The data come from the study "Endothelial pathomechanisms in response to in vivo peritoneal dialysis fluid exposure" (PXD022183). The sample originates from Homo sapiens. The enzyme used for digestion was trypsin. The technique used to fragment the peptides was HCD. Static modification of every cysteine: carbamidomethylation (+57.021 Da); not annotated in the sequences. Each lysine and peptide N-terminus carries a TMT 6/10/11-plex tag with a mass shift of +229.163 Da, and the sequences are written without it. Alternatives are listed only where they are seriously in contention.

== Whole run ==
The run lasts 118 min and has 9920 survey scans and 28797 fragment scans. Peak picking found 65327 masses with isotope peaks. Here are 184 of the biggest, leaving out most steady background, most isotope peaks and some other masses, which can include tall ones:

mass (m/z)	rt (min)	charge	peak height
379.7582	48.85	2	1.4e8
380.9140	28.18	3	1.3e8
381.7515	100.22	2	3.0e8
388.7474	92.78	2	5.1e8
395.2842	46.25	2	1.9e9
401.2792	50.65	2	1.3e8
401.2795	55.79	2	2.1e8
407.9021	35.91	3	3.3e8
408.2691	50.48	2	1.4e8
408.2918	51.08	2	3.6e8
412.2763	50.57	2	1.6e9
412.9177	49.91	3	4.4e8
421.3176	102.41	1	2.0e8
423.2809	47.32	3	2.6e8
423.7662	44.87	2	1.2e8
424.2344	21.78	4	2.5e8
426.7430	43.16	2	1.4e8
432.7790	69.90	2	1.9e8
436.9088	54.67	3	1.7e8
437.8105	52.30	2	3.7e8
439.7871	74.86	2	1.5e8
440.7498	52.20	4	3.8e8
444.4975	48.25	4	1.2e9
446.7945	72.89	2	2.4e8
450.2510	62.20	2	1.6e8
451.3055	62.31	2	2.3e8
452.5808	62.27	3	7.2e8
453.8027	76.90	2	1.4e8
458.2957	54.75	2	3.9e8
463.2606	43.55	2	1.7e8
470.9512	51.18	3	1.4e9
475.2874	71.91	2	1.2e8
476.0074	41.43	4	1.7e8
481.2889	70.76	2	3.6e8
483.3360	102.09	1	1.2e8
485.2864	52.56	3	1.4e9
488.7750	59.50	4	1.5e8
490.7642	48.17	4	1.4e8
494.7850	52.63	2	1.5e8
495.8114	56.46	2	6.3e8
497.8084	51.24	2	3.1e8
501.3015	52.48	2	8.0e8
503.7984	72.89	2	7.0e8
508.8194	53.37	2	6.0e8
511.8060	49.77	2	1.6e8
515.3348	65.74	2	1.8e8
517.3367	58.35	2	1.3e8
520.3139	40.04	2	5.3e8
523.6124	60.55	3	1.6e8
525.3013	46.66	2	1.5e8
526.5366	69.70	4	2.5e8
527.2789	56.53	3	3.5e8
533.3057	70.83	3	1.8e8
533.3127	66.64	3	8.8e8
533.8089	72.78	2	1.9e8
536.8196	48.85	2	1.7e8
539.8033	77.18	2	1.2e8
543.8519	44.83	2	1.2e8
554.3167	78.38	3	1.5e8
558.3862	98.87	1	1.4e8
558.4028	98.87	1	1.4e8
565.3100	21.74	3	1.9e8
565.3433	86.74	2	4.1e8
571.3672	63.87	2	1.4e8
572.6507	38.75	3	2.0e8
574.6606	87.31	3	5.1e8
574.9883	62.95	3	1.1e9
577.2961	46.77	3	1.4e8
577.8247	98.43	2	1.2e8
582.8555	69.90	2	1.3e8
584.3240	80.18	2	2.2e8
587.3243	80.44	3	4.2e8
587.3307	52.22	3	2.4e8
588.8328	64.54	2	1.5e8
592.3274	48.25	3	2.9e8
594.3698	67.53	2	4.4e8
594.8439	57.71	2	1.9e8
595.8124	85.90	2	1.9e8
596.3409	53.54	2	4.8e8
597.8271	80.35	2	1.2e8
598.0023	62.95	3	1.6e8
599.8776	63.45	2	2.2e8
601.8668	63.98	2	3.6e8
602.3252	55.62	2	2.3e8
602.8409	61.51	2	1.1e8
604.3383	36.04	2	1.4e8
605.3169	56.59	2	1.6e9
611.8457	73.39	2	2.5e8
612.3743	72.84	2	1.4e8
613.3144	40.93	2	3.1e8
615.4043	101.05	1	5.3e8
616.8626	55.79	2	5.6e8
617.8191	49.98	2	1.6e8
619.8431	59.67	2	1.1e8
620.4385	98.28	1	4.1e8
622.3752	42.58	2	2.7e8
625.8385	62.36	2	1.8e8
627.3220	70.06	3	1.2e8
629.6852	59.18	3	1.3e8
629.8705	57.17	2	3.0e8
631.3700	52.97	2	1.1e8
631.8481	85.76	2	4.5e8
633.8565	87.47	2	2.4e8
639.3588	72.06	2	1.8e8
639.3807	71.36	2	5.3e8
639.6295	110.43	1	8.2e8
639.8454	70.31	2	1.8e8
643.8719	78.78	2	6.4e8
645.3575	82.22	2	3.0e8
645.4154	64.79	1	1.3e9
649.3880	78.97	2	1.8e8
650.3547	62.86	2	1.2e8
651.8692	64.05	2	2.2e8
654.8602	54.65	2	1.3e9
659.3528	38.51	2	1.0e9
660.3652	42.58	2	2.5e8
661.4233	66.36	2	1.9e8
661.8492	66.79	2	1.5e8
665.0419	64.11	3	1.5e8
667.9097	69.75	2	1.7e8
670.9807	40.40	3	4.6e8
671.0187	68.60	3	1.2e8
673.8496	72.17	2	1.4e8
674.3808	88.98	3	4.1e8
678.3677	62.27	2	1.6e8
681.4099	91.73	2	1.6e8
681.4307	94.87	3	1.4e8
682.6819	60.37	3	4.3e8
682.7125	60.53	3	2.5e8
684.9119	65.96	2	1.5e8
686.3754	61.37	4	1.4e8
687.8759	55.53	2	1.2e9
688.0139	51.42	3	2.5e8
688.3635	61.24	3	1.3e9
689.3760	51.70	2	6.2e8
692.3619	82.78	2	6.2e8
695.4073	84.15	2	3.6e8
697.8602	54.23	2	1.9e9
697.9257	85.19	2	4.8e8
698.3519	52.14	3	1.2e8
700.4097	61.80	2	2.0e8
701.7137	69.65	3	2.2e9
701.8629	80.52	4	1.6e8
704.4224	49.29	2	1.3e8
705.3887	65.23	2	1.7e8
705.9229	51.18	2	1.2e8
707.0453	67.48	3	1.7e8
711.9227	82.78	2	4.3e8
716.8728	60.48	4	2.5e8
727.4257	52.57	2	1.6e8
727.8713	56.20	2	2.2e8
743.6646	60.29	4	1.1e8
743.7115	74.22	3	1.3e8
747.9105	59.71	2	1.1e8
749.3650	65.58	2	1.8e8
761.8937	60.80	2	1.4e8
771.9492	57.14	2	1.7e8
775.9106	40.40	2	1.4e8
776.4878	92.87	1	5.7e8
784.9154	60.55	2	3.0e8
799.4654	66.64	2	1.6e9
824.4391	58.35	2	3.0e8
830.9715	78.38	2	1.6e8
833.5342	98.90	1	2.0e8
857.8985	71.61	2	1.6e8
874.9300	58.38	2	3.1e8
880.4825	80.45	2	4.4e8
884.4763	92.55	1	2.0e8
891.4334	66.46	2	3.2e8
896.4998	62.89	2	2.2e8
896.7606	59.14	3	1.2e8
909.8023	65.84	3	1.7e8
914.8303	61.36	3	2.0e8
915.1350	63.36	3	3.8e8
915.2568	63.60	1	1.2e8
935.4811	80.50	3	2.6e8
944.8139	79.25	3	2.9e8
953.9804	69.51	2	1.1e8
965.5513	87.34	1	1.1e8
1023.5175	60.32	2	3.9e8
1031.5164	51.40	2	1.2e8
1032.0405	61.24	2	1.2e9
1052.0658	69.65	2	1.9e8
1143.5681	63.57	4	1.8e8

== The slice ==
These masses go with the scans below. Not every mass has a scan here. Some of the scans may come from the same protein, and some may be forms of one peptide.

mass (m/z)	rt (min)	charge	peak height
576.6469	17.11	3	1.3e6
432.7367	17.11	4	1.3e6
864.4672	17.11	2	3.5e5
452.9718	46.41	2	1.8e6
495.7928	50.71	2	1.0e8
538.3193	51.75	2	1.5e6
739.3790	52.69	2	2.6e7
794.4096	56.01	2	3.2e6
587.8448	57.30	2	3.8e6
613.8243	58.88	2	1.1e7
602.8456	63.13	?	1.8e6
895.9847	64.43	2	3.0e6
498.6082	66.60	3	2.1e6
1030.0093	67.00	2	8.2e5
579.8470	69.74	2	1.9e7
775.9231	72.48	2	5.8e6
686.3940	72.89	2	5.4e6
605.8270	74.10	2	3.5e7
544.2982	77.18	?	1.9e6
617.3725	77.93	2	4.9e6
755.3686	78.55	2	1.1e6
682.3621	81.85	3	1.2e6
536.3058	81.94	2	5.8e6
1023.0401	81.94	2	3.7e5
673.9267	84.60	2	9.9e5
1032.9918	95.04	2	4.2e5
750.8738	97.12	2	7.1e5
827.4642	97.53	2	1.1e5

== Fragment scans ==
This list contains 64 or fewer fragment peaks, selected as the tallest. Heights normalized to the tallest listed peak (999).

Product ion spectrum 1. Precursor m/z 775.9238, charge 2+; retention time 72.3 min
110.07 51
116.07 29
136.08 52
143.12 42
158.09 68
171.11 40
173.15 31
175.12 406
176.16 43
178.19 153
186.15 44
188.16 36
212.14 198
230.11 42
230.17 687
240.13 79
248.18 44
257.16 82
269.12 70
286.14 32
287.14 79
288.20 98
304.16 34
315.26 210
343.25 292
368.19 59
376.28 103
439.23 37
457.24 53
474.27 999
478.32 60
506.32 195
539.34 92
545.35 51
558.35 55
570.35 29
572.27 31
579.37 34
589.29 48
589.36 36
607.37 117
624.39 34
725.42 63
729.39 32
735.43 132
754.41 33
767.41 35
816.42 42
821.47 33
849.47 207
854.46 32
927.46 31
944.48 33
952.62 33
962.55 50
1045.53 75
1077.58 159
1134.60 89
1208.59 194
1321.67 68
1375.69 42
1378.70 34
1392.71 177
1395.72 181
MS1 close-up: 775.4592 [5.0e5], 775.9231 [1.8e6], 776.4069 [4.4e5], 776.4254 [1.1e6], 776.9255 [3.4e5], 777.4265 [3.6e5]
Possible identities:
1) LYTQNIDGLER | very high, 99%
Marked peaks: 175.12: y1+; 304.16: y2+; 474.27: y4+; 589.29: y5+; 816.42: y7+; 944.48: y8+; 1045.53: y9+; 1208.59: y10+; 343.25: b1+; 506.32: b2+; 607.37: b3+; 735.43: b4+; 849.47: b5+; 962.55: b6+; 1077.58: b7+; 1134.60: b8+; 158.09: y1-NH3+; 287.14: y2-NH3+; 457.24: y4-NH3+; 572.27: y5-NH3+; 927.46: y8-NH3+; 589.36: b3-H2O+; 315.26: a1+; 478.32: a2+; 579.37: a3+; 821.47: a5+; 767.41: precursor-NH3++; 143.12: int(GL-CO); 171.11: int(GL); 230.11: int(TQ); 286.14: int(IDG); 136.08: Y immonium; 230.17: whole tag

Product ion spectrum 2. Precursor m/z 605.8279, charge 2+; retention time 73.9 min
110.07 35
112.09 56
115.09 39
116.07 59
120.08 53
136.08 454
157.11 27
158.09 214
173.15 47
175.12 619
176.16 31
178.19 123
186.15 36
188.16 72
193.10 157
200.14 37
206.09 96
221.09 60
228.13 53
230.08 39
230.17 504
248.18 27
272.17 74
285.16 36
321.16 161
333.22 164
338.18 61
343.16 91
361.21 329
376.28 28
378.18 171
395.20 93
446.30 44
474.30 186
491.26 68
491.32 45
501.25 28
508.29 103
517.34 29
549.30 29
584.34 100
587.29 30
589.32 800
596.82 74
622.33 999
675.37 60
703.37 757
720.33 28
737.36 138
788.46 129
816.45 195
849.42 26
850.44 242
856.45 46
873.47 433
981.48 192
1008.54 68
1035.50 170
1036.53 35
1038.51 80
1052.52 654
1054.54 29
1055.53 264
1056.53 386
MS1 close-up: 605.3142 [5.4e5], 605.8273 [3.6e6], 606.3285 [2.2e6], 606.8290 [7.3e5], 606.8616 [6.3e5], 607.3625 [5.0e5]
Possible identities:
1) MLDNLGYR | very high, 99%
Marked peaks: 175.12: y1+; 338.18: y2+; 395.20: y3+; 508.29: y4+; 622.33: y5+; 737.36: y6+; 850.44: y7+; 361.21: b1+; 474.30: b2+; 589.32: b3+; 703.37: b4+; 816.45: b5+; 873.47: b6+; 1036.53: b7+; 157.11: y1-H2O+; 158.09: y1-NH3+; 321.16: y2-NH3+; 378.18: y3-NH3+; 491.26: y4-NH3+; 720.33: y6-NH3+; 856.45: b6-NH3+; 333.22: a1+; 446.30: a2+; 675.37: a4+; 788.46: a5+; 1008.54: a7+; 596.82: precursor-H2O++; 193.10: int(GY-CO); 200.14: int(NL-CO); 221.09: int(GY); 228.13: int(NL); 230.08: int(DN); 285.16: int(NLG); 343.16: int(LDN); 112.09: R-NH3 immonium; 136.08: Y immonium; 230.17: whole tag

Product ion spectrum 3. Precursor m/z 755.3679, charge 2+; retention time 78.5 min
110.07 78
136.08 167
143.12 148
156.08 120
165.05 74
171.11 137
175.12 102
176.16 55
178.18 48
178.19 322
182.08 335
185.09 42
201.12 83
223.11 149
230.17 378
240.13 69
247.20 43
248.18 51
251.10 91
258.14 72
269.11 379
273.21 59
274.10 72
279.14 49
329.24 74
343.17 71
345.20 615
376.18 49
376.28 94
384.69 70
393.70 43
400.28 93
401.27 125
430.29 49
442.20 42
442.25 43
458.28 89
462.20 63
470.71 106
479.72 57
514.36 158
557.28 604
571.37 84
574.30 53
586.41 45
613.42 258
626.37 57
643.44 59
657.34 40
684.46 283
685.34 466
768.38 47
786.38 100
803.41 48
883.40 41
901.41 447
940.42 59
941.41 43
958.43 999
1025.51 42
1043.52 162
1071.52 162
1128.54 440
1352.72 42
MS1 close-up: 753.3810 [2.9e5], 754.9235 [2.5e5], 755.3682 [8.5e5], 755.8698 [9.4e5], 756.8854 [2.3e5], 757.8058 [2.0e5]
Possible identities:
1) DPDQTDGLGLSY | very high, 99%
Marked peaks: 182.08: y1+; 269.11: y2+; 345.20: b1+; 442.25: b2+; 557.28: b3+; 685.34: b4+; 786.38: b5+; 901.41: b6+; 958.43: b7+; 1071.52: b8+; 1128.54: b9+; 251.10: y2-H2O+; 768.38: b5-H2O+; 883.40: b6-H2O+; 940.42: b7-H2O+; 941.41: b7-NH3+; 657.34: a4+; 1043.52: a8+; 143.12: int(GL-CO); 171.11: int(GL); 201.12: int(LS); 240.13: int(GLS-H2O); 258.14: int(GLS); 274.10: int(TDG); 136.08: Y immonium; 230.17: whole tag

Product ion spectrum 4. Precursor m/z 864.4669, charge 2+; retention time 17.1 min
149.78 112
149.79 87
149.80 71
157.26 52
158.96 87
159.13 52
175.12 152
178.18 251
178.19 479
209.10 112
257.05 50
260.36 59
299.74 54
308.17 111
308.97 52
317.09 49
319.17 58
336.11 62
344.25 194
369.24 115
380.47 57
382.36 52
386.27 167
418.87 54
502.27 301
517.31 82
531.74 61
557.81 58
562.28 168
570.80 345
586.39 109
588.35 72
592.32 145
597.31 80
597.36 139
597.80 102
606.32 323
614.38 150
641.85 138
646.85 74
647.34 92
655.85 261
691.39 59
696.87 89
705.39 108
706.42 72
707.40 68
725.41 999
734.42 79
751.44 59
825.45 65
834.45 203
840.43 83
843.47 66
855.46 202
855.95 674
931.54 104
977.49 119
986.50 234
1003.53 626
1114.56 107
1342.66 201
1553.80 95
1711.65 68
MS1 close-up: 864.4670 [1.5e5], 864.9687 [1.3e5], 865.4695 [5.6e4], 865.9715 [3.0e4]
Possible identities:
1) RVEHHDHAVVSGR | very high, 99%
Marked peaks: 175.12: y1+; 319.17: y3+; 517.31: y5+; 588.35: y6+; 725.41: y7+; 840.43: y8+; 977.49: y9+; 1114.56: y10+; 1342.66: y12+; 386.27: b1+; 614.38: b3+; 751.44: b4+; 1003.53: b6+; 502.27: b6++; 570.80: b7++; 606.32: b8++; 655.85: b9++; 705.39: b10++; 1553.80: b12+; 707.40: y7-H2O+; 597.36: b3-NH3+; 734.42: b4-NH3+; 986.50: b6-NH3+; 562.28: b7-NH3++; 597.31: b8-H2O++; 597.80: b8-NH3++; 646.85: b9-H2O++; 647.34: b9-NH3++; 696.87: b10-NH3++; 586.39: a3+; 855.46: precursor-H2O++; 855.95: precursor-NH3++; 209.10: int(HA); 308.17: int(HAV)

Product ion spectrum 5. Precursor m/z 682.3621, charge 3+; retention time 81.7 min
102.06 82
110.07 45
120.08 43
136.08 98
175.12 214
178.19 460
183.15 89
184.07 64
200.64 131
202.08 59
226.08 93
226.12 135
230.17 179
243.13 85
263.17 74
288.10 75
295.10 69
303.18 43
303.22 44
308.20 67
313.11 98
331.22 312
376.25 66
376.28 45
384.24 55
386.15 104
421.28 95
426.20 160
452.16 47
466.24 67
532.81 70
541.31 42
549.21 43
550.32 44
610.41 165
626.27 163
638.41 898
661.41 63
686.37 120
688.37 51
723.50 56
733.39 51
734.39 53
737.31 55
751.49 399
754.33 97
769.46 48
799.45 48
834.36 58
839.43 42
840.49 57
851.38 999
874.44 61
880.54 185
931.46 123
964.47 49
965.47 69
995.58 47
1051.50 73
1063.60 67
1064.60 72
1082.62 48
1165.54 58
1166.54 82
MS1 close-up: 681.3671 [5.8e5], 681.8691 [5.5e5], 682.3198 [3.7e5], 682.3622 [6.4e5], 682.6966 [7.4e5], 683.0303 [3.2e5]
Possible identities:
1) TPPLLENSLPQCYQR | very high, 99%
Marked peaks: 175.12: y1+; 303.18: y2+; 466.24: y3+; 626.27: y4+; 754.33: y5+; 851.38: y6+; 426.20: y6++; 964.47: y7+; 1051.50: y8+; 1165.54: y9+; 331.22: b1+; 638.41: b4+; 751.49: b5+; 880.54: b6+; 737.31: y5-NH3+; 834.36: y6-NH3+; 1063.60: b8-H2O+; 303.22: a1+; 610.41: a4+; 723.50: a5+; 184.07: int(NS-H2O); 202.08: int(NS); 226.12: int(PQ); 243.13: int(LE); 308.20: int(PPL); 386.15: int(PQC); 421.28: int(PPLL); 452.16: int(QCY); 549.21: int(PQCY); 550.32: int(PPLLE); 102.06: E immonium; 136.08: Y immonium; 230.17: whole tag; 1064.60: b8-H2O+ 13C; 1166.54: y9+ 13C

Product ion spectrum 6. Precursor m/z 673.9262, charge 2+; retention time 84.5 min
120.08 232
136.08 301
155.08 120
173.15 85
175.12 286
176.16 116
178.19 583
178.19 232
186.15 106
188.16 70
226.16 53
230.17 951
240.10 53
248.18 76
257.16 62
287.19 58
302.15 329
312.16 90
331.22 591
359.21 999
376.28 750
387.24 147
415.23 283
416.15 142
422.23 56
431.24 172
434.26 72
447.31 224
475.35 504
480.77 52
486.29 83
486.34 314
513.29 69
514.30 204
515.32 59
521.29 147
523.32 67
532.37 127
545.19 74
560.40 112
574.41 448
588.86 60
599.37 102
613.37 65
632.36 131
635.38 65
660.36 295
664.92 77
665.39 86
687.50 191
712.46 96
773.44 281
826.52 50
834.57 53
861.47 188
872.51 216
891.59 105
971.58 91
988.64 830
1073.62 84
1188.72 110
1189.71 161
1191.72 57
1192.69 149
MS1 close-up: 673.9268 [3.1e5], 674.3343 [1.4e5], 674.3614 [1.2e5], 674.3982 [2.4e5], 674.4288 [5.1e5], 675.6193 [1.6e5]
Possible identities:
1) EPGFIVVK | very high, 99%
Marked peaks: 376.28: y1+; 475.35: y2+; 574.41: y3+; 687.50: y4+; 834.57: y5+; 891.59: y6+; 988.64: y7+; 359.21: b1+; 513.29: b3+; 660.36: b4+; 773.44: b5+; 872.51: b6+; 971.58: b7+; 331.22: a1+; 632.36: a4+; 664.92: precursor-H2O++; 155.08: int(PG); 302.15: int(PGF); 415.23: int(PGFI); 514.30: int(PGFIV); 613.37: int(PGFIVV); 120.08: F immonium; 230.17: whole tag

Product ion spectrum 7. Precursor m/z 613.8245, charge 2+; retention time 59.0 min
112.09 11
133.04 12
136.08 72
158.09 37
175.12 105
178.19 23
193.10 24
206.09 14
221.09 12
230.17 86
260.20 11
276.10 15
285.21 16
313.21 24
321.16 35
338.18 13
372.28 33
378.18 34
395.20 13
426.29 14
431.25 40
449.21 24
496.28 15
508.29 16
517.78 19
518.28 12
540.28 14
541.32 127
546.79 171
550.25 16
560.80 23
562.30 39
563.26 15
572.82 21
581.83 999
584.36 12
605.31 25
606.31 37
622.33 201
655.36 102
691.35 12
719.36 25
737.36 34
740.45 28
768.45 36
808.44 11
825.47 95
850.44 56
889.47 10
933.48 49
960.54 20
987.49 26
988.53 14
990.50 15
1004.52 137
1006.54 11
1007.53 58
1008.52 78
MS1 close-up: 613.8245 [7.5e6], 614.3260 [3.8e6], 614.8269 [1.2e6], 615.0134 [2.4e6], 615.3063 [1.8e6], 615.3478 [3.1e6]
Against scan 2, the neutral mass is about 15.99 Da heavier. The peaks in common include that scan's y1+, y2+, y3+, y4+, y5+, y6+ and y7+. Moved by the same mass: that scan's b4+ to 719.36, b6+ to 889.47.
Possible identities:
1) M(+15.99)LDNLGYR | very high, 99%
Marked peaks: 175.12: y1+; 338.18: y2+; 395.20: y3+; 508.29: y4+; 622.33: y5+; 737.36: y6+; 850.44: y7+; 719.36: b4+; 889.47: b6+; 158.09: y1-NH3+; 321.16: y2-NH3+; 378.18: y3-NH3+; 426.29: b2-CH4SO+; 541.32: b3-CH4SO+; 655.36: b4-CH4SO+; 768.45: b5-CH4SO+; 825.47: b6-CH4SO+; 988.53: b7-CH4SO+; 581.83: precursor-CH4SO++; 112.09: R-NH3 immonium; 136.08: Y immonium; 230.17: whole tag

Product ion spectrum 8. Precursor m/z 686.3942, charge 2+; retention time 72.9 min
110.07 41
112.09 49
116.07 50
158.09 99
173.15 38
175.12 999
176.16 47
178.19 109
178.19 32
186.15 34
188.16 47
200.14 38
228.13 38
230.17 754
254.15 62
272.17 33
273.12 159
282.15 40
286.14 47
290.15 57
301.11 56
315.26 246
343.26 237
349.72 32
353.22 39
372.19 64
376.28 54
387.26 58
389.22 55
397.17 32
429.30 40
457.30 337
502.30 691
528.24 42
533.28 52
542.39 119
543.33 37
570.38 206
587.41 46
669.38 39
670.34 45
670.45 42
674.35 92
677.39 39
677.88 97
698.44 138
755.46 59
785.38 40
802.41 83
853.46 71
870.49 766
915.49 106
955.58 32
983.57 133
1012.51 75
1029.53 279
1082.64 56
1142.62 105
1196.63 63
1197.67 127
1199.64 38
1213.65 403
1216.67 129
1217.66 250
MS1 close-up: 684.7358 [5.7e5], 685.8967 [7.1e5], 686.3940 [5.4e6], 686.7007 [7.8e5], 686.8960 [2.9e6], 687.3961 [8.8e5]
Possible identities:
1) INLQGDIVDR | very high, 99%
Marked peaks: 175.12: y1+; 290.15: y2+; 389.22: y3+; 502.30: y4+; 674.35: y6+; 802.41: y7+; 915.49: y8+; 1029.53: y9+; 343.26: b1+; 457.30: b2+; 570.38: b3+; 698.44: b4+; 755.46: b5+; 870.49: b6+; 983.57: b7+; 1082.64: b8+; 1197.67: b9+; 158.09: y1-NH3+; 273.12: y2-NH3+; 372.19: y3-NH3+; 785.38: y7-NH3+; 1012.51: y9-NH3+; 853.46: b6-NH3+; 315.26: a1+; 429.30: a2+; 542.39: a3+; 670.45: a4+; 955.58: a7+; 677.39: precursor-H2O++; 677.88: precursor-NH3++; 200.14: int(NL-CO); 228.13: int(NL); 286.14: int(GDI); 301.11: int(QGD); 112.09: R-NH3 immonium; 230.17: whole tag

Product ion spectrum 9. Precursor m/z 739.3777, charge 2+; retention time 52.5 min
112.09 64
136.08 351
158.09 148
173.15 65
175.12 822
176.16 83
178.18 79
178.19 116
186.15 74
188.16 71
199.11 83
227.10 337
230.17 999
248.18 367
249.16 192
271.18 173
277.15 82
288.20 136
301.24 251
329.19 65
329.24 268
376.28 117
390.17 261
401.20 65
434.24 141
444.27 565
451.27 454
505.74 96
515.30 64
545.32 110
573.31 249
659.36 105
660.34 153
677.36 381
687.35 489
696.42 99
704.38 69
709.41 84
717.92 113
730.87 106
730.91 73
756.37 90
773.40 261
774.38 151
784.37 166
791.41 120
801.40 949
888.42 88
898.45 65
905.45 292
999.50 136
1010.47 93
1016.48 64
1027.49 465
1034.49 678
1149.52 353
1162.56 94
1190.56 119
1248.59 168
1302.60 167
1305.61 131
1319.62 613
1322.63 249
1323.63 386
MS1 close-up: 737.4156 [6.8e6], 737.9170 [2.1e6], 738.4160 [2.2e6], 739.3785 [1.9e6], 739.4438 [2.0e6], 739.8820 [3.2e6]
Possible identities:
1) VDENNPEYLR | very high, 99%
Marked peaks: 175.12: y1+; 288.20: y2+; 451.27: y3+; 677.36: y5+; 791.41: y6+; 905.45: y7+; 1034.49: y8+; 1149.52: y9+; 329.24: b1+; 444.27: b2+; 573.31: b3+; 687.35: b4+; 801.40: b5+; 898.45: b6+; 1027.49: b7+; 1190.56: b8+; 158.09: y1-NH3+; 271.18: y2-NH3+; 434.24: y3-NH3+; 659.36: y5-H2O+; 660.34: y5-NH3+; 773.40: y6-H2O+; 774.38: y6-NH3+; 888.42: y7-NH3+; 1016.48: y8-H2O+; 784.37: b5-NH3+; 1010.47: b7-NH3+; 301.24: a1+; 545.32: a3+; 999.50: a7+; 1162.56: a8+; 730.87: precursor-NH3++; 199.11: int(PE-CO); 227.10: int(PE); 249.16: int(YL-CO); 277.15: int(YL); 390.17: int(PEY); 112.09: R-NH3 immonium; 136.08: Y immonium; 230.17: whole tag

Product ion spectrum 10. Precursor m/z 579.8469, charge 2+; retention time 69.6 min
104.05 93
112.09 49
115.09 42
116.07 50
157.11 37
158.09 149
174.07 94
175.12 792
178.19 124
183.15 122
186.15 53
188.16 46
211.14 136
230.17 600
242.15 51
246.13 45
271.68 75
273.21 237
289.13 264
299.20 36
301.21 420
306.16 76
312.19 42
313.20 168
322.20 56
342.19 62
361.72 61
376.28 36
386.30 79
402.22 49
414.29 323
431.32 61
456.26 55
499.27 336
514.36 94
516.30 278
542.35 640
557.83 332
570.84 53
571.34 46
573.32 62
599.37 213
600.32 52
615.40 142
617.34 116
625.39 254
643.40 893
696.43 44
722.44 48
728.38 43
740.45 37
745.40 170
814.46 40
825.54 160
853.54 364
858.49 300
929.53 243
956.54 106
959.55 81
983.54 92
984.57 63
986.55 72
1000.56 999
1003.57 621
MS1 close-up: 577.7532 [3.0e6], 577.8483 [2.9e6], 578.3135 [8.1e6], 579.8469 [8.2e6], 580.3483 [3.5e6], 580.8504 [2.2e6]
Possible identities:
1) ALQTPLMR | very high, 99%
Marked peaks: 175.12: y1+; 306.16: y2+; 516.30: y4+; 617.34: y5+; 745.40: y6+; 858.49: y7+; 301.21: b1+; 414.29: b2+; 542.35: b3+; 643.40: b4+; 740.45: b5+; 853.54: b6+; 984.57: b7+; 157.11: y1-H2O+; 158.09: y1-NH3+; 289.13: y2-NH3+; 402.22: y3-NH3+; 499.27: y4-NH3+; 600.32: y5-NH3+; 728.38: y6-NH3+; 625.39: b4-H2O+; 722.44: b5-H2O+; 273.21: a1+; 386.30: a2+; 514.36: a3+; 615.40: a4+; 825.54: a6+; 570.84: precursor-H2O++; 571.34: precursor-NH3++; 183.15: int(PL-CO); 211.14: int(PL); 242.15: int(LQ); 312.19: int(TPL); 342.19: int(PLM); 104.05: M immonium; 112.09: R-NH3 immonium; 230.17: whole tag

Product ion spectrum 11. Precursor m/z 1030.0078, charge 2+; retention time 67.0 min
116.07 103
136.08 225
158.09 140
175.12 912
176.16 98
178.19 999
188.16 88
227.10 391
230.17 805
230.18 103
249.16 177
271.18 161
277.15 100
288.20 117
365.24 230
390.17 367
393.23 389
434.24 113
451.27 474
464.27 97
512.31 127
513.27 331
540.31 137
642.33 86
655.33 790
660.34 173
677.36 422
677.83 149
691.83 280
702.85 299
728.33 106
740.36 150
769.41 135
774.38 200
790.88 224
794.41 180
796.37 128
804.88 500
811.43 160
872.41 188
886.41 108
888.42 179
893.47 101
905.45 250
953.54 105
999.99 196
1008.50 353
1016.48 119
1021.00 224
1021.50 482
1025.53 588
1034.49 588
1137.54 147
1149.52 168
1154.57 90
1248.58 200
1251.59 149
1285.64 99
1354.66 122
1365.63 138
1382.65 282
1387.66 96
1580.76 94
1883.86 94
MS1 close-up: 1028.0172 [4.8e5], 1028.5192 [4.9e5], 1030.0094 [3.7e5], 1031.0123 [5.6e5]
Compared with scan 9, the neutral mass is about 581.26 Da heavier. The peaks in common include scan 9's y1+, y2+, y3+, y5+, y7+, y8+ and y9+. Moved by the same mass: that scan's b2+ to 1025.53 (b6+ here), b3+ to 1154.57 (b7+ here), b5+ to 1382.65 (b9+ here).
Possible identities:
1) YFDRVDENNPEYLR | very high, 99%
Marked peaks: 175.12: y1+; 288.20: y2+; 451.27: y3+; 677.36: y5+; 905.45: y7+; 1034.49: y8+; 1149.52: y9+; 1248.58: y10+; 702.85: y11++; 393.23: b1+; 540.31: b2+; 655.33: b3+; 811.43: b4+; 1025.53: b6+; 1154.57: b7+; 1382.65: b9+; 691.83: b9++; 740.36: b10++; 804.88: b11++; 886.41: b12++; 158.09: y1-NH3+; 271.18: y2-NH3+; 434.24: y3-NH3+; 660.34: y5-NH3+; 774.38: y6-NH3+; 888.42: y7-NH3+; 1016.48: y8-H2O+; 1387.66: y11-NH3+; 794.41: b4-NH3+; 893.47: b5-NH3+; 1008.50: b6-NH3+; 1137.54: b7-NH3+; 1251.59: b8-NH3+; 1365.63: b9-NH3+; 796.37: b11-NH3++; 365.24: a1+; 512.31: a2+; 1354.66: a9+; 1021.00: precursor-H2O++; 1021.50: precursor-NH3++; 227.10: int(PE); 249.16: int(YL-CO); 277.15: int(YL); 390.17: int(PEY); 136.08: Y immonium; 230.17: whole tag

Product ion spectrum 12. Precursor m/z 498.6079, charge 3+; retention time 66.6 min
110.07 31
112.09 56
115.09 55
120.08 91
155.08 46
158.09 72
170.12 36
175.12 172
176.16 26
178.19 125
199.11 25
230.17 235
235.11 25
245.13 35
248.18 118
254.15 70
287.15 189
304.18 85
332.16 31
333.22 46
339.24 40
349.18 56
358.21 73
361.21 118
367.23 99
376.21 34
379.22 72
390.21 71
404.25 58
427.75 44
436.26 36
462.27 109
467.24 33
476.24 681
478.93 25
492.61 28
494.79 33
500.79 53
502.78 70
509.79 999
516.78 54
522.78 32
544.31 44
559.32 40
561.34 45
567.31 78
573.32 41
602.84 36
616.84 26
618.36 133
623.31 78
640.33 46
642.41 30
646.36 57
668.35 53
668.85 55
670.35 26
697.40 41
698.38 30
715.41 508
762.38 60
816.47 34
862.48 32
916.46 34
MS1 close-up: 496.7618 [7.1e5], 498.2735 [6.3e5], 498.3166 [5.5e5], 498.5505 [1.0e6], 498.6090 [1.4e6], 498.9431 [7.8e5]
Possible identities:
1) MN(+0.98)FRPGVLSSR | very high, 99%
Marked peaks: 175.12: y1+; 349.18: y3+; 462.27: y4+; 561.34: y5+; 618.36: y6+; 715.41: y7+; 358.21: y7++; 436.26: y8++; 509.79: y9++; 567.31: y10++; 361.21: b1+; 476.24: b2+; 623.31: b3+; 390.21: b4++; 467.24: b6++; 516.78: b7++; 573.32: b8++; 616.84: b9++; 158.09: y1-NH3+; 245.13: y2-NH3+; 332.16: y3-NH3+; 544.31: y5-NH3+; 697.40: y7-H2O+; 698.38: y7-NH3+; 427.75: y8-NH3++; 500.79: y9-H2O++; 762.38: b4-NH3+; 916.46: b6-NH3+; 333.22: a1+; 492.61: precursor-H2O+++; 155.08: int(PG); 254.15: int(PGV); 304.18: int(FR); 112.09: R-NH3 immonium; 120.08: F immonium; 230.17: whole tag

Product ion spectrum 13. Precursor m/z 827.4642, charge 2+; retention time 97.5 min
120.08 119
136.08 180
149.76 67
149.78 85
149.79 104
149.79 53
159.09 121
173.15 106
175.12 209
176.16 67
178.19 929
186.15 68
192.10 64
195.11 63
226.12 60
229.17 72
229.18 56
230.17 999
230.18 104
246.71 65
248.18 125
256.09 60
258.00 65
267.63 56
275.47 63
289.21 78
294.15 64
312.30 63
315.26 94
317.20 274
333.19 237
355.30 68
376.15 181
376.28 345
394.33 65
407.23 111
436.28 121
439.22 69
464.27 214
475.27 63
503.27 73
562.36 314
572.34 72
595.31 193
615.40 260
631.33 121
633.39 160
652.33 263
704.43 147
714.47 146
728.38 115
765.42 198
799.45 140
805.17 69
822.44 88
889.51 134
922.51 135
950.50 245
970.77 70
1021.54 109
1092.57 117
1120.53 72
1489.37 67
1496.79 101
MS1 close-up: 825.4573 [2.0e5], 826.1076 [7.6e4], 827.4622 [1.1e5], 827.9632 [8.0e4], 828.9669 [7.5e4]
Possible identities:
1) SFMGLGQAAWK | very high, 99%
Marked peaks: 376.28: y1+; 562.36: y2+; 633.39: y3+; 704.43: y4+; 889.51: y6+; 317.20: b1+; 464.27: b2+; 595.31: b3+; 652.33: b4+; 765.42: b5+; 822.44: b6+; 950.50: b7+; 1021.54: b8+; 1092.57: b9+; 289.21: a1+; 436.28: a2+; 922.51: a7+; 120.08: F immonium; 159.09: W immonium; 230.17: whole tag

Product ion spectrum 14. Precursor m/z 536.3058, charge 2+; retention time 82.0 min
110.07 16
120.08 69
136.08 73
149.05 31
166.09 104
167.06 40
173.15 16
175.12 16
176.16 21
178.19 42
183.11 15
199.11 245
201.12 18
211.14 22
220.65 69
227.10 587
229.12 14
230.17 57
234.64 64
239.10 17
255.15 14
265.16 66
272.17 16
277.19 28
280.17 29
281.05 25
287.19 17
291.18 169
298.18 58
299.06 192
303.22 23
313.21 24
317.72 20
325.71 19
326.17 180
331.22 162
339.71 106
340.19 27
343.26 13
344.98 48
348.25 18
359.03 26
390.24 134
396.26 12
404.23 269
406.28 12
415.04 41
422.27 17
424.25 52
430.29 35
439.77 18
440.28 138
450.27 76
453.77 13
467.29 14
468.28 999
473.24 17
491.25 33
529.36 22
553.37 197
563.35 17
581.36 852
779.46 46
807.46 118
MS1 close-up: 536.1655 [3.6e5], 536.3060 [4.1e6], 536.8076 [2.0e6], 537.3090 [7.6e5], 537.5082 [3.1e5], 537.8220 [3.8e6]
Possible identities:
1) THLPEVF | very high, 98%
Marked peaks: 166.09: y1+; 265.16: y2+; 491.25: y4+; 331.22: b1+; 468.28: b2+; 581.36: b3+; 339.71: b4++; 807.46: b5+; 404.23: b5++; 453.77: b6++; 473.24: y4-H2O+; 450.27: b2-H2O+; 563.35: b3-H2O+; 303.22: a1+; 440.28: a2+; 553.37: a3+; 779.46: a5+; 199.11: int(PE-CO); 201.12: int(EV-CO); 211.14: int(LP); 227.10: int(PE); 229.12: int(EV); 326.17: int(PEV); 340.19: int(LPE); 110.07: H immonium; 120.08: F immonium; 230.17: whole tag

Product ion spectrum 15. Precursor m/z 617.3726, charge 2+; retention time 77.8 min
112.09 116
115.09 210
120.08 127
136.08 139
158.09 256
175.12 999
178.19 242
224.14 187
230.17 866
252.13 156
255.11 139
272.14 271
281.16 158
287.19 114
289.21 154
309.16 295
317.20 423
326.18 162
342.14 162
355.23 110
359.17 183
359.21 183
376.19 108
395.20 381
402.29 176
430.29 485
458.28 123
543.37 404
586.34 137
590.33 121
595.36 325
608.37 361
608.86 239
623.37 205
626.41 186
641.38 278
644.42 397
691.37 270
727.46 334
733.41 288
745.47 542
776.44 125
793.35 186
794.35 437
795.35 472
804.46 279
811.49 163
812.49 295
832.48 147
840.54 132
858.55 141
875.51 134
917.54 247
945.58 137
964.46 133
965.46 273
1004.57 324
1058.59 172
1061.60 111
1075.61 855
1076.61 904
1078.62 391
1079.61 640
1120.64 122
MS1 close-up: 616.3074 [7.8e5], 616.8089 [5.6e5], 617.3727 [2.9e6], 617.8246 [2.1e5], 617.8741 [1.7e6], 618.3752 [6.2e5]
Possible identities:
1) SLLTTLSNR | very high, 99%
Marked peaks: 175.12: y1+; 376.19: y3+; 590.33: y5+; 691.37: y6+; 804.46: y7+; 917.54: y8+; 317.20: b1+; 430.29: b2+; 543.37: b3+; 644.42: b4+; 745.47: b5+; 858.55: b6+; 945.58: b7+; 158.09: y1-NH3+; 272.14: y2-NH3+; 359.17: y3-NH3+; 626.41: b4-H2O+; 727.46: b5-H2O+; 840.54: b6-H2O+; 289.21: a1+; 402.29: a2+; 608.37: precursor-H2O++; 608.86: precursor-NH3++; 112.09: R-NH3 immonium; 230.17: whole tag

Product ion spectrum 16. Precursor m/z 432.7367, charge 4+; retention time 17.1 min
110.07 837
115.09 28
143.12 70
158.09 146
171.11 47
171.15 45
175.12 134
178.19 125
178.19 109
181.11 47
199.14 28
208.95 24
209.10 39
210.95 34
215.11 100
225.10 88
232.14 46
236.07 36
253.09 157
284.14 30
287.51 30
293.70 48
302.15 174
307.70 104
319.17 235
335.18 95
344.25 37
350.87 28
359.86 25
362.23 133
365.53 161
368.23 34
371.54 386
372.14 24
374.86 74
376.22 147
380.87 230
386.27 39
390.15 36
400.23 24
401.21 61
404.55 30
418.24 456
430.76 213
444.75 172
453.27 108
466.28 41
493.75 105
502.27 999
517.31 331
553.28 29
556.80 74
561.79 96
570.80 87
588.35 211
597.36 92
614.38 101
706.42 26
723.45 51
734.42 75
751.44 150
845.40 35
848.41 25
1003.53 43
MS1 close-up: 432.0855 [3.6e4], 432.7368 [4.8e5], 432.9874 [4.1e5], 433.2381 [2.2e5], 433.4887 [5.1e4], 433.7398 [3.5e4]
The same neutral mass as scan 4, in a different charge state and at about the same time. Recurring here: that scan's b4+, b6+, b6++, b7++, y1+, y3+, y5+ and y6+.
Possible identities:
1) RVEHHDHAVVSGR | very high, 99%
Marked peaks: 175.12: y1+; 232.14: y2+; 319.17: y3+; 418.24: y4+; 517.31: y5+; 588.35: y6+; 386.27: b1+; 614.38: b3+; 307.70: b3++; 751.44: b4+; 376.22: b4++; 444.75: b5++; 1003.53: b6+; 502.27: b6++; 335.18: b6+++; 570.80: b7++; 380.87: b7+++; 404.55: b8+++; 158.09: y1-NH3+; 215.11: y2-NH3+; 302.15: y3-NH3+; 400.23: y4-H2O+; 401.21: y4-NH3+; 597.36: b3-NH3+; 734.42: b4-NH3+; 493.75: b6-NH3++; 561.79: b7-H2O++; 723.45: a4+; 143.12: int(AV-CO); 171.11: int(AV); 171.15: int(VV-CO); 181.11: int(HA-CO); 199.14: int(VV); 209.10: int(HA); 225.10: int(HD-CO); 253.09: int(HD); 390.15: int(HHD); 110.07: H immonium

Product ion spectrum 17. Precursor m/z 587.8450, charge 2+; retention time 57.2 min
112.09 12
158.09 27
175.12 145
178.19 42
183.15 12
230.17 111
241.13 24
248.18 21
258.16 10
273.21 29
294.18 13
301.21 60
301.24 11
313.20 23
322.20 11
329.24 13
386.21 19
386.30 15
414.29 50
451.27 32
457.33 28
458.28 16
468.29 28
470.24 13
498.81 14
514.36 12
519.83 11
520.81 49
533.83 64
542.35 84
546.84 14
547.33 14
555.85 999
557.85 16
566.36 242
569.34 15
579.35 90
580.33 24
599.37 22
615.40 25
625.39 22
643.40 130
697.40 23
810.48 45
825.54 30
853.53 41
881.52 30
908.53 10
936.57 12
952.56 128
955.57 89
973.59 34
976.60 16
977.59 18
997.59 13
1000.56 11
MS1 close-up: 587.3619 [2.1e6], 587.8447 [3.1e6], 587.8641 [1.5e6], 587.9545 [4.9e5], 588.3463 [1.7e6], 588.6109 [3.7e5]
Relative to scan 10, the neutral mass is about 16.00 Da heavier. Recurring here: that scan's b1+, b2+, b3+, b4+, b6+ and y1+. Shifted by that mass: that scan's b7+ to 1000.56.
Possible identities:
1) ALQTPLM(+15.99)R | very high, 99%
Marked peaks: 175.12: y1+; 301.21: b1+; 414.29: b2+; 542.35: b3+; 643.40: b4+; 853.53: b6+; 1000.56: b7+; 158.09: y1-NH3+; 258.16: y2-CH4SO+; 468.29: y4-CH4SO+; 569.34: y5-CH4SO+; 697.40: y6-CH4SO+; 810.48: y7-CH4SO+; 625.39: b4-H2O+; 936.57: b7-CH4SO+; 273.21: a1+; 386.30: a2+; 514.36: a3+; 615.40: a4+; 825.54: a6+; 555.85: precursor-CH4SO++; 112.09: R-NH3 immonium; 230.17: whole tag

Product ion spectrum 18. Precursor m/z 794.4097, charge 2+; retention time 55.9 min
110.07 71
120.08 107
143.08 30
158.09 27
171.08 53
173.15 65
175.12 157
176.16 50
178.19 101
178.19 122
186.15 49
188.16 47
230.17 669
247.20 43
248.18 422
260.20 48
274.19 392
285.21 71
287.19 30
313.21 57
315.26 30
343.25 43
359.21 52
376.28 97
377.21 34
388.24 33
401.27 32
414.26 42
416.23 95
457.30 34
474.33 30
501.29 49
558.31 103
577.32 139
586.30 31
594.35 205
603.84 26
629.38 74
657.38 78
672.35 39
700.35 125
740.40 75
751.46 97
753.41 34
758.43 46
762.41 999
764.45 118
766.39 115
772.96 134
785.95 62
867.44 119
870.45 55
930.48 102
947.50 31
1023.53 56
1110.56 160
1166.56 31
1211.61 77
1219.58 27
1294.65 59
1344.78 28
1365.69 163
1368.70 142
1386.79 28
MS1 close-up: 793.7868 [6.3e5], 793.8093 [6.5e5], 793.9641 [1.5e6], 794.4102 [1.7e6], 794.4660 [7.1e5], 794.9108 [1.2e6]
Possible identities:
1) M(+15.99)TSGVTGDW(+31.99)K | low, 40%
Marked peaks: 376.28: y1+; 594.35: y2+; 766.39: y4+; 867.44: y5+; 1023.53: y7+; 1110.56: y8+; 1211.61: y9+; 377.21: b1+; 577.32: y2-NH3+; 414.26: b2-CH4SO+; 501.29: b3-CH4SO+; 558.31: b4-CH4SO+; 657.38: b5-CH4SO+; 758.43: b6-CH4SO+; 930.48: b8-CH4SO+; 762.41: precursor-CH4SO++; 230.17: whole tag

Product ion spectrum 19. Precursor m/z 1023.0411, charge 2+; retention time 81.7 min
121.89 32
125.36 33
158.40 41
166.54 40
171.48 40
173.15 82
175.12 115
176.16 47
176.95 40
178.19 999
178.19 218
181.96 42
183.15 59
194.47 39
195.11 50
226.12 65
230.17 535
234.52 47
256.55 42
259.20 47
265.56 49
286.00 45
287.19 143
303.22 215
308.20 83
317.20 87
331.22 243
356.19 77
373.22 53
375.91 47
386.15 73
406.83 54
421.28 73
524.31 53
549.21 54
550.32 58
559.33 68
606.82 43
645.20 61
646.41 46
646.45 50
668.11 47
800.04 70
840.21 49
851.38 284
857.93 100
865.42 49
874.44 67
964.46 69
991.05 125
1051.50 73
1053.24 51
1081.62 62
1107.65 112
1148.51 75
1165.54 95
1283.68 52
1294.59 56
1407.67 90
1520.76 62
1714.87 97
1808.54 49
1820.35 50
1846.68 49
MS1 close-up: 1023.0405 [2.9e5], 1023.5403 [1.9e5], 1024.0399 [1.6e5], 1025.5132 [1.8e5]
The same neutral mass as scan 5, in a different charge state and at about the same time. The peaks in common include scan 5's b1+, y1+, y6+, y7+, y8+ and y9+.
Possible identities:
1) TPPLLENSLPQCYQR | very high, 99%
Marked peaks: 175.12: y1+; 851.38: y6+; 964.46: y7+; 1051.50: y8+; 1165.54: y9+; 1294.59: y10+; 1407.67: y11+; 1520.76: y12+; 1714.87: y14+; 857.93: y14++; 331.22: b1+; 1081.62: b8+; 1148.51: y9-NH3+; 303.22: a1+; 308.20: int(PPL); 386.15: int(PQC); 421.28: int(PPLL); 549.21: int(PQCY); 550.32: int(PPLLE); 230.17: whole tag

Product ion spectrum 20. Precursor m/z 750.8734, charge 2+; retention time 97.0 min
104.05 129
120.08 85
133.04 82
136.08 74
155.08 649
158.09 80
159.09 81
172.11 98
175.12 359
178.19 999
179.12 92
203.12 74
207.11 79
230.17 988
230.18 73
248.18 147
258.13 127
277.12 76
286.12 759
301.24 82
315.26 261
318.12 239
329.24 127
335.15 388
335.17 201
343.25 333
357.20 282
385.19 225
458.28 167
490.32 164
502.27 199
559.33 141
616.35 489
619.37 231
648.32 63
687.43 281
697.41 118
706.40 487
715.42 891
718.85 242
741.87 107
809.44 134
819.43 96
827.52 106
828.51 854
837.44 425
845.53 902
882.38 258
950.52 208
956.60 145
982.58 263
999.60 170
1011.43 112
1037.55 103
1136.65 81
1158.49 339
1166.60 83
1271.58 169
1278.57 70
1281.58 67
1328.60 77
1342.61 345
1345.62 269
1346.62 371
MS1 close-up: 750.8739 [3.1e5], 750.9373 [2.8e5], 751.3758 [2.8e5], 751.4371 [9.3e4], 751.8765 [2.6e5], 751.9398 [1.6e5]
Possible identities:
1) LFESMLSECR | very high, 99%
Marked peaks: 175.12: y1+; 335.15: y2+; 882.38: y7+; 1011.43: y8+; 1158.49: y9+; 343.25: b1+; 490.32: b2+; 619.37: b3+; 706.40: b4+; 837.44: b5+; 950.52: b6+; 1037.55: b7+; 1166.60: b8+; 158.09: y1-NH3+; 318.12: y2-NH3+; 819.43: b5-H2O+; 315.26: a1+; 809.44: a5+; 741.87: precursor-H2O++; 104.05: M immonium; 120.08: F immonium; 133.04: C(cam) immonium; 230.17: whole tag

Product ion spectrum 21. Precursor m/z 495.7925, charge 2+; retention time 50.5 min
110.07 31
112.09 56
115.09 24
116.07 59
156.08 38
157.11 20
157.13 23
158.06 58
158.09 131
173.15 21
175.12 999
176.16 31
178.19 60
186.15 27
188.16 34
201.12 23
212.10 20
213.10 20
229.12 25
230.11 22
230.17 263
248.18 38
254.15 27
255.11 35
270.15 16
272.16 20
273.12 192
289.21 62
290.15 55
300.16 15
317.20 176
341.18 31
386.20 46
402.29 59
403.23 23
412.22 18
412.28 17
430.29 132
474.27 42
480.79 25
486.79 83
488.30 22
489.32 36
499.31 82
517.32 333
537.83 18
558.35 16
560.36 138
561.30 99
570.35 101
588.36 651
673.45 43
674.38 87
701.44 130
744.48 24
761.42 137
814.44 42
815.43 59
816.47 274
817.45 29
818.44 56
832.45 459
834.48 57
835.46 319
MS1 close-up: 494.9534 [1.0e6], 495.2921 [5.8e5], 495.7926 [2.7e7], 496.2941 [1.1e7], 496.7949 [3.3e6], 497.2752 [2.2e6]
Possible identities:
1) SLSAIDR | very high, 99%
Marked peaks: 175.12: y1+; 290.15: y2+; 403.23: y3+; 474.27: y4+; 561.30: y5+; 674.38: y6+; 317.20: b1+; 430.29: b2+; 517.32: b3+; 588.36: b4+; 701.44: b5+; 816.47: b6+; 157.11: y1-H2O+; 158.09: y1-NH3+; 273.12: y2-NH3+; 386.20: y3-NH3+; 412.28: b2-H2O+; 499.31: b3-H2O+; 570.35: b4-H2O+; 289.21: a1+; 402.29: a2+; 489.32: a3+; 560.36: a4+; 673.45: a5+; 486.79: precursor-H2O++; 201.12: int(LS); 229.12: int(ID); 254.15: int(LSA-H2O); 272.16: int(LSA); 300.16: int(AID); 112.09: R-NH3 immonium; 230.17: whole tag

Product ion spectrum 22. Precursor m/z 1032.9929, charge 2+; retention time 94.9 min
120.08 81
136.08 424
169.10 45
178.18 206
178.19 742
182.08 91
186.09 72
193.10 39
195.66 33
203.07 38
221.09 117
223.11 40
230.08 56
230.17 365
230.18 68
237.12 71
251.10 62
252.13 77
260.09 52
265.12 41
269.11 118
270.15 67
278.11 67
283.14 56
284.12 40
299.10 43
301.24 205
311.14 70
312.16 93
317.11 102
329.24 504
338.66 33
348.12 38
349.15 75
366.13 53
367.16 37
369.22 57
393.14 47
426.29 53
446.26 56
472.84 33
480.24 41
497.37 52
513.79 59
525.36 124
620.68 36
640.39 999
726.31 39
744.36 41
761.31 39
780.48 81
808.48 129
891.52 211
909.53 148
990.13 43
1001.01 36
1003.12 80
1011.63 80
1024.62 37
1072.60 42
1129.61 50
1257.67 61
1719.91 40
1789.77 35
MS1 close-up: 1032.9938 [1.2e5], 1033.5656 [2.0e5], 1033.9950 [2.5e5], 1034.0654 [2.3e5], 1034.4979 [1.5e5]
Possible identities:
1) VPVDPATYGQFYGGDSY | very high, 99%
Marked peaks: 182.08: y1+; 269.11: y2+; 329.24: b1+; 426.29: b2+; 525.36: b3+; 640.39: b4+; 808.48: b6+; 909.53: b7+; 1072.60: b8+; 1129.61: b9+; 1257.67: b10+; 251.10: y2-H2O+; 366.13: y3-H2O+; 891.52: b7-H2O+; 301.24: a1+; 497.37: a3+; 780.48: a6+; 169.10: int(PA); 186.09: int(GQ); 193.10: int(YG-CO); 203.07: int(DS); 221.09: int(YG); 230.08: int(GGD); 237.12: int(TY-CO); 252.13: int(PAT-H2O); 260.09: int(GDS); 265.12: int(TY); 270.15: int(PAT); 278.11: int(YGG); 283.14: int(FY-CO); 284.12: int(DPA); 311.14: int(FY); 312.16: int(PVD); 317.11: int(GGDS); 349.15: int(YGQ); 393.14: int(YGGD); 480.24: int(PVDPA); 120.08: F immonium; 136.08: Y immonium; 230.17: whole tag

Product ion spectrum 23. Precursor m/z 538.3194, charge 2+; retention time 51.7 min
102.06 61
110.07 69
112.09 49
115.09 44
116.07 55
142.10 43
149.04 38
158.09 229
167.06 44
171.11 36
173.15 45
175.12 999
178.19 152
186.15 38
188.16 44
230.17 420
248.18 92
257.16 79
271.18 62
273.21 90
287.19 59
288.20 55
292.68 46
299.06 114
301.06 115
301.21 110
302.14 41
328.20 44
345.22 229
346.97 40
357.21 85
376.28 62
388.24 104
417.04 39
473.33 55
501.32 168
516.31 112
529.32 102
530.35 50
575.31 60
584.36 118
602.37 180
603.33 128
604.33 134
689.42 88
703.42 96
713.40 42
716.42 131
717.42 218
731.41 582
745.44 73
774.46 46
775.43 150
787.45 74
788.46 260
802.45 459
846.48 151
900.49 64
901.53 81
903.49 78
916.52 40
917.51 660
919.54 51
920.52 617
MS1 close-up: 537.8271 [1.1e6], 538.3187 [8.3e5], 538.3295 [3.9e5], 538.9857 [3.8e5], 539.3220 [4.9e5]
Possible identities:
1) ASLTEAVR | very high, 99%
Marked peaks: 175.12: y1+; 345.22: y3+; 575.31: y5+; 775.43: y7+; 301.21: b1+; 388.24: b2+; 501.32: b3+; 602.37: b4+; 731.41: b5+; 802.45: b6+; 901.53: b7+; 158.09: y1-NH3+; 257.16: y2-NH3+; 328.20: y3-NH3+; 584.36: b4-H2O+; 713.40: b5-H2O+; 273.21: a1+; 473.33: a3+; 703.42: a5+; 774.46: a6+; 529.32: precursor-H2O++; 171.11: int(AV); 302.14: int(TEA); 102.06: E immonium; 112.09: R-NH3 immonium; 230.17: whole tag

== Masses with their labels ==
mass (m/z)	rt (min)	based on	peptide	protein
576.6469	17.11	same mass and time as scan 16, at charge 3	RVEHHDHAVVSGR	AIFM1
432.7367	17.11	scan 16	RVEHHDHAVVSGR	AIFM1
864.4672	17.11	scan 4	RVEHHDHAVVSGR	AIFM1
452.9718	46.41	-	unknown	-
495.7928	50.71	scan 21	SLSAIDR	AIFM1
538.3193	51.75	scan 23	ASLTEAVR	SIRT3
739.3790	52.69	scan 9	VDENNPEYLR	ADD1
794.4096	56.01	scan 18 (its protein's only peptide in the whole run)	M(+15.99)TSGVTGDW(+31.99)K (only a guess)	NDUFS1, if the peptide is right (rests on one peptide)
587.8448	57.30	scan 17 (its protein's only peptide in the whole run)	ALQTPLM(+15.99)R	MLYCD (rests on one peptide)
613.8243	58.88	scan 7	M(+15.99)LDNLGYR	ADD1 (or a close relative)
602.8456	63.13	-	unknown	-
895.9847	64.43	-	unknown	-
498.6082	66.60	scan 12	MN(+0.98)FRPGVLSSR	ITIH4
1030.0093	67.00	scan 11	YFDRVDENNPEYLR	ADD1
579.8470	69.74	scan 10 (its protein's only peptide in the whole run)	ALQTPLMR	MLYCD (rests on one peptide)
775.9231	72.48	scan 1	LYTQNIDGLER	SIRT3
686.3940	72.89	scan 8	INLQGDIVDR	ADD1
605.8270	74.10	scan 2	MLDNLGYR	ADD1 (or a close relative)
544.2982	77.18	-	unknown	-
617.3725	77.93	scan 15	SLLTTLSNR	GC
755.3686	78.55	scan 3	DPDQTDGLGLSY	GSN
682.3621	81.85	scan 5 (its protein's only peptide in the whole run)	TPPLLENSLPQCYQR	SLC30A7 (rests on one peptide)
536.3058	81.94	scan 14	THLPEVF	GC
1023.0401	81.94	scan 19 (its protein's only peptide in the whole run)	TPPLLENSLPQCYQR	SLC30A7 (rests on one peptide)
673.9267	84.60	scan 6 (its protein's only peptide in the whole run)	EPGFIVVK	OXR1 (rests on one peptide)
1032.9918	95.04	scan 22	VPVDPATYGQFYGGDSY	GSN
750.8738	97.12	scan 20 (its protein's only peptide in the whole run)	LFESMLSECR	SRP68 (rests on one peptide)
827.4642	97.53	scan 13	SFMGLGQAAWK	FAH

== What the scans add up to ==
- Scans 1 and 23: 2 peptides of NAD-dependent protein deacetylase sirtuin-3, mitochondrial (SIRT3, Q9NTG7). These scans cover residues 225-235 and 328-335 of its 399 residues.
- Scans 2, 7, 8, 9 and 11: 4 peptides of Alpha-adducin (ADD1, P35611). These scans cover residues 24-37, 200-209 and 383-390 of its 737 residues. 1 of the peptides could also come from a close relative.
- Scans 3 and 22: 2 peptides of Gelsolin (GSN, P06396). These scans cover residues 398-409 and 458-474 of its 782 residues.
- Scans 4, 16 and 21: 2 peptides of Apoptosis-inducing factor 1, mitochondrial (AIFM1, O95831). These scans cover residues 266-272 and 451-463 of its 613 residues.
- Scans 14 and 15: 2 peptides of Vitamin D-binding protein (GC, P02774). These scans cover residues 210-218 and 354-360 of its 474 residues.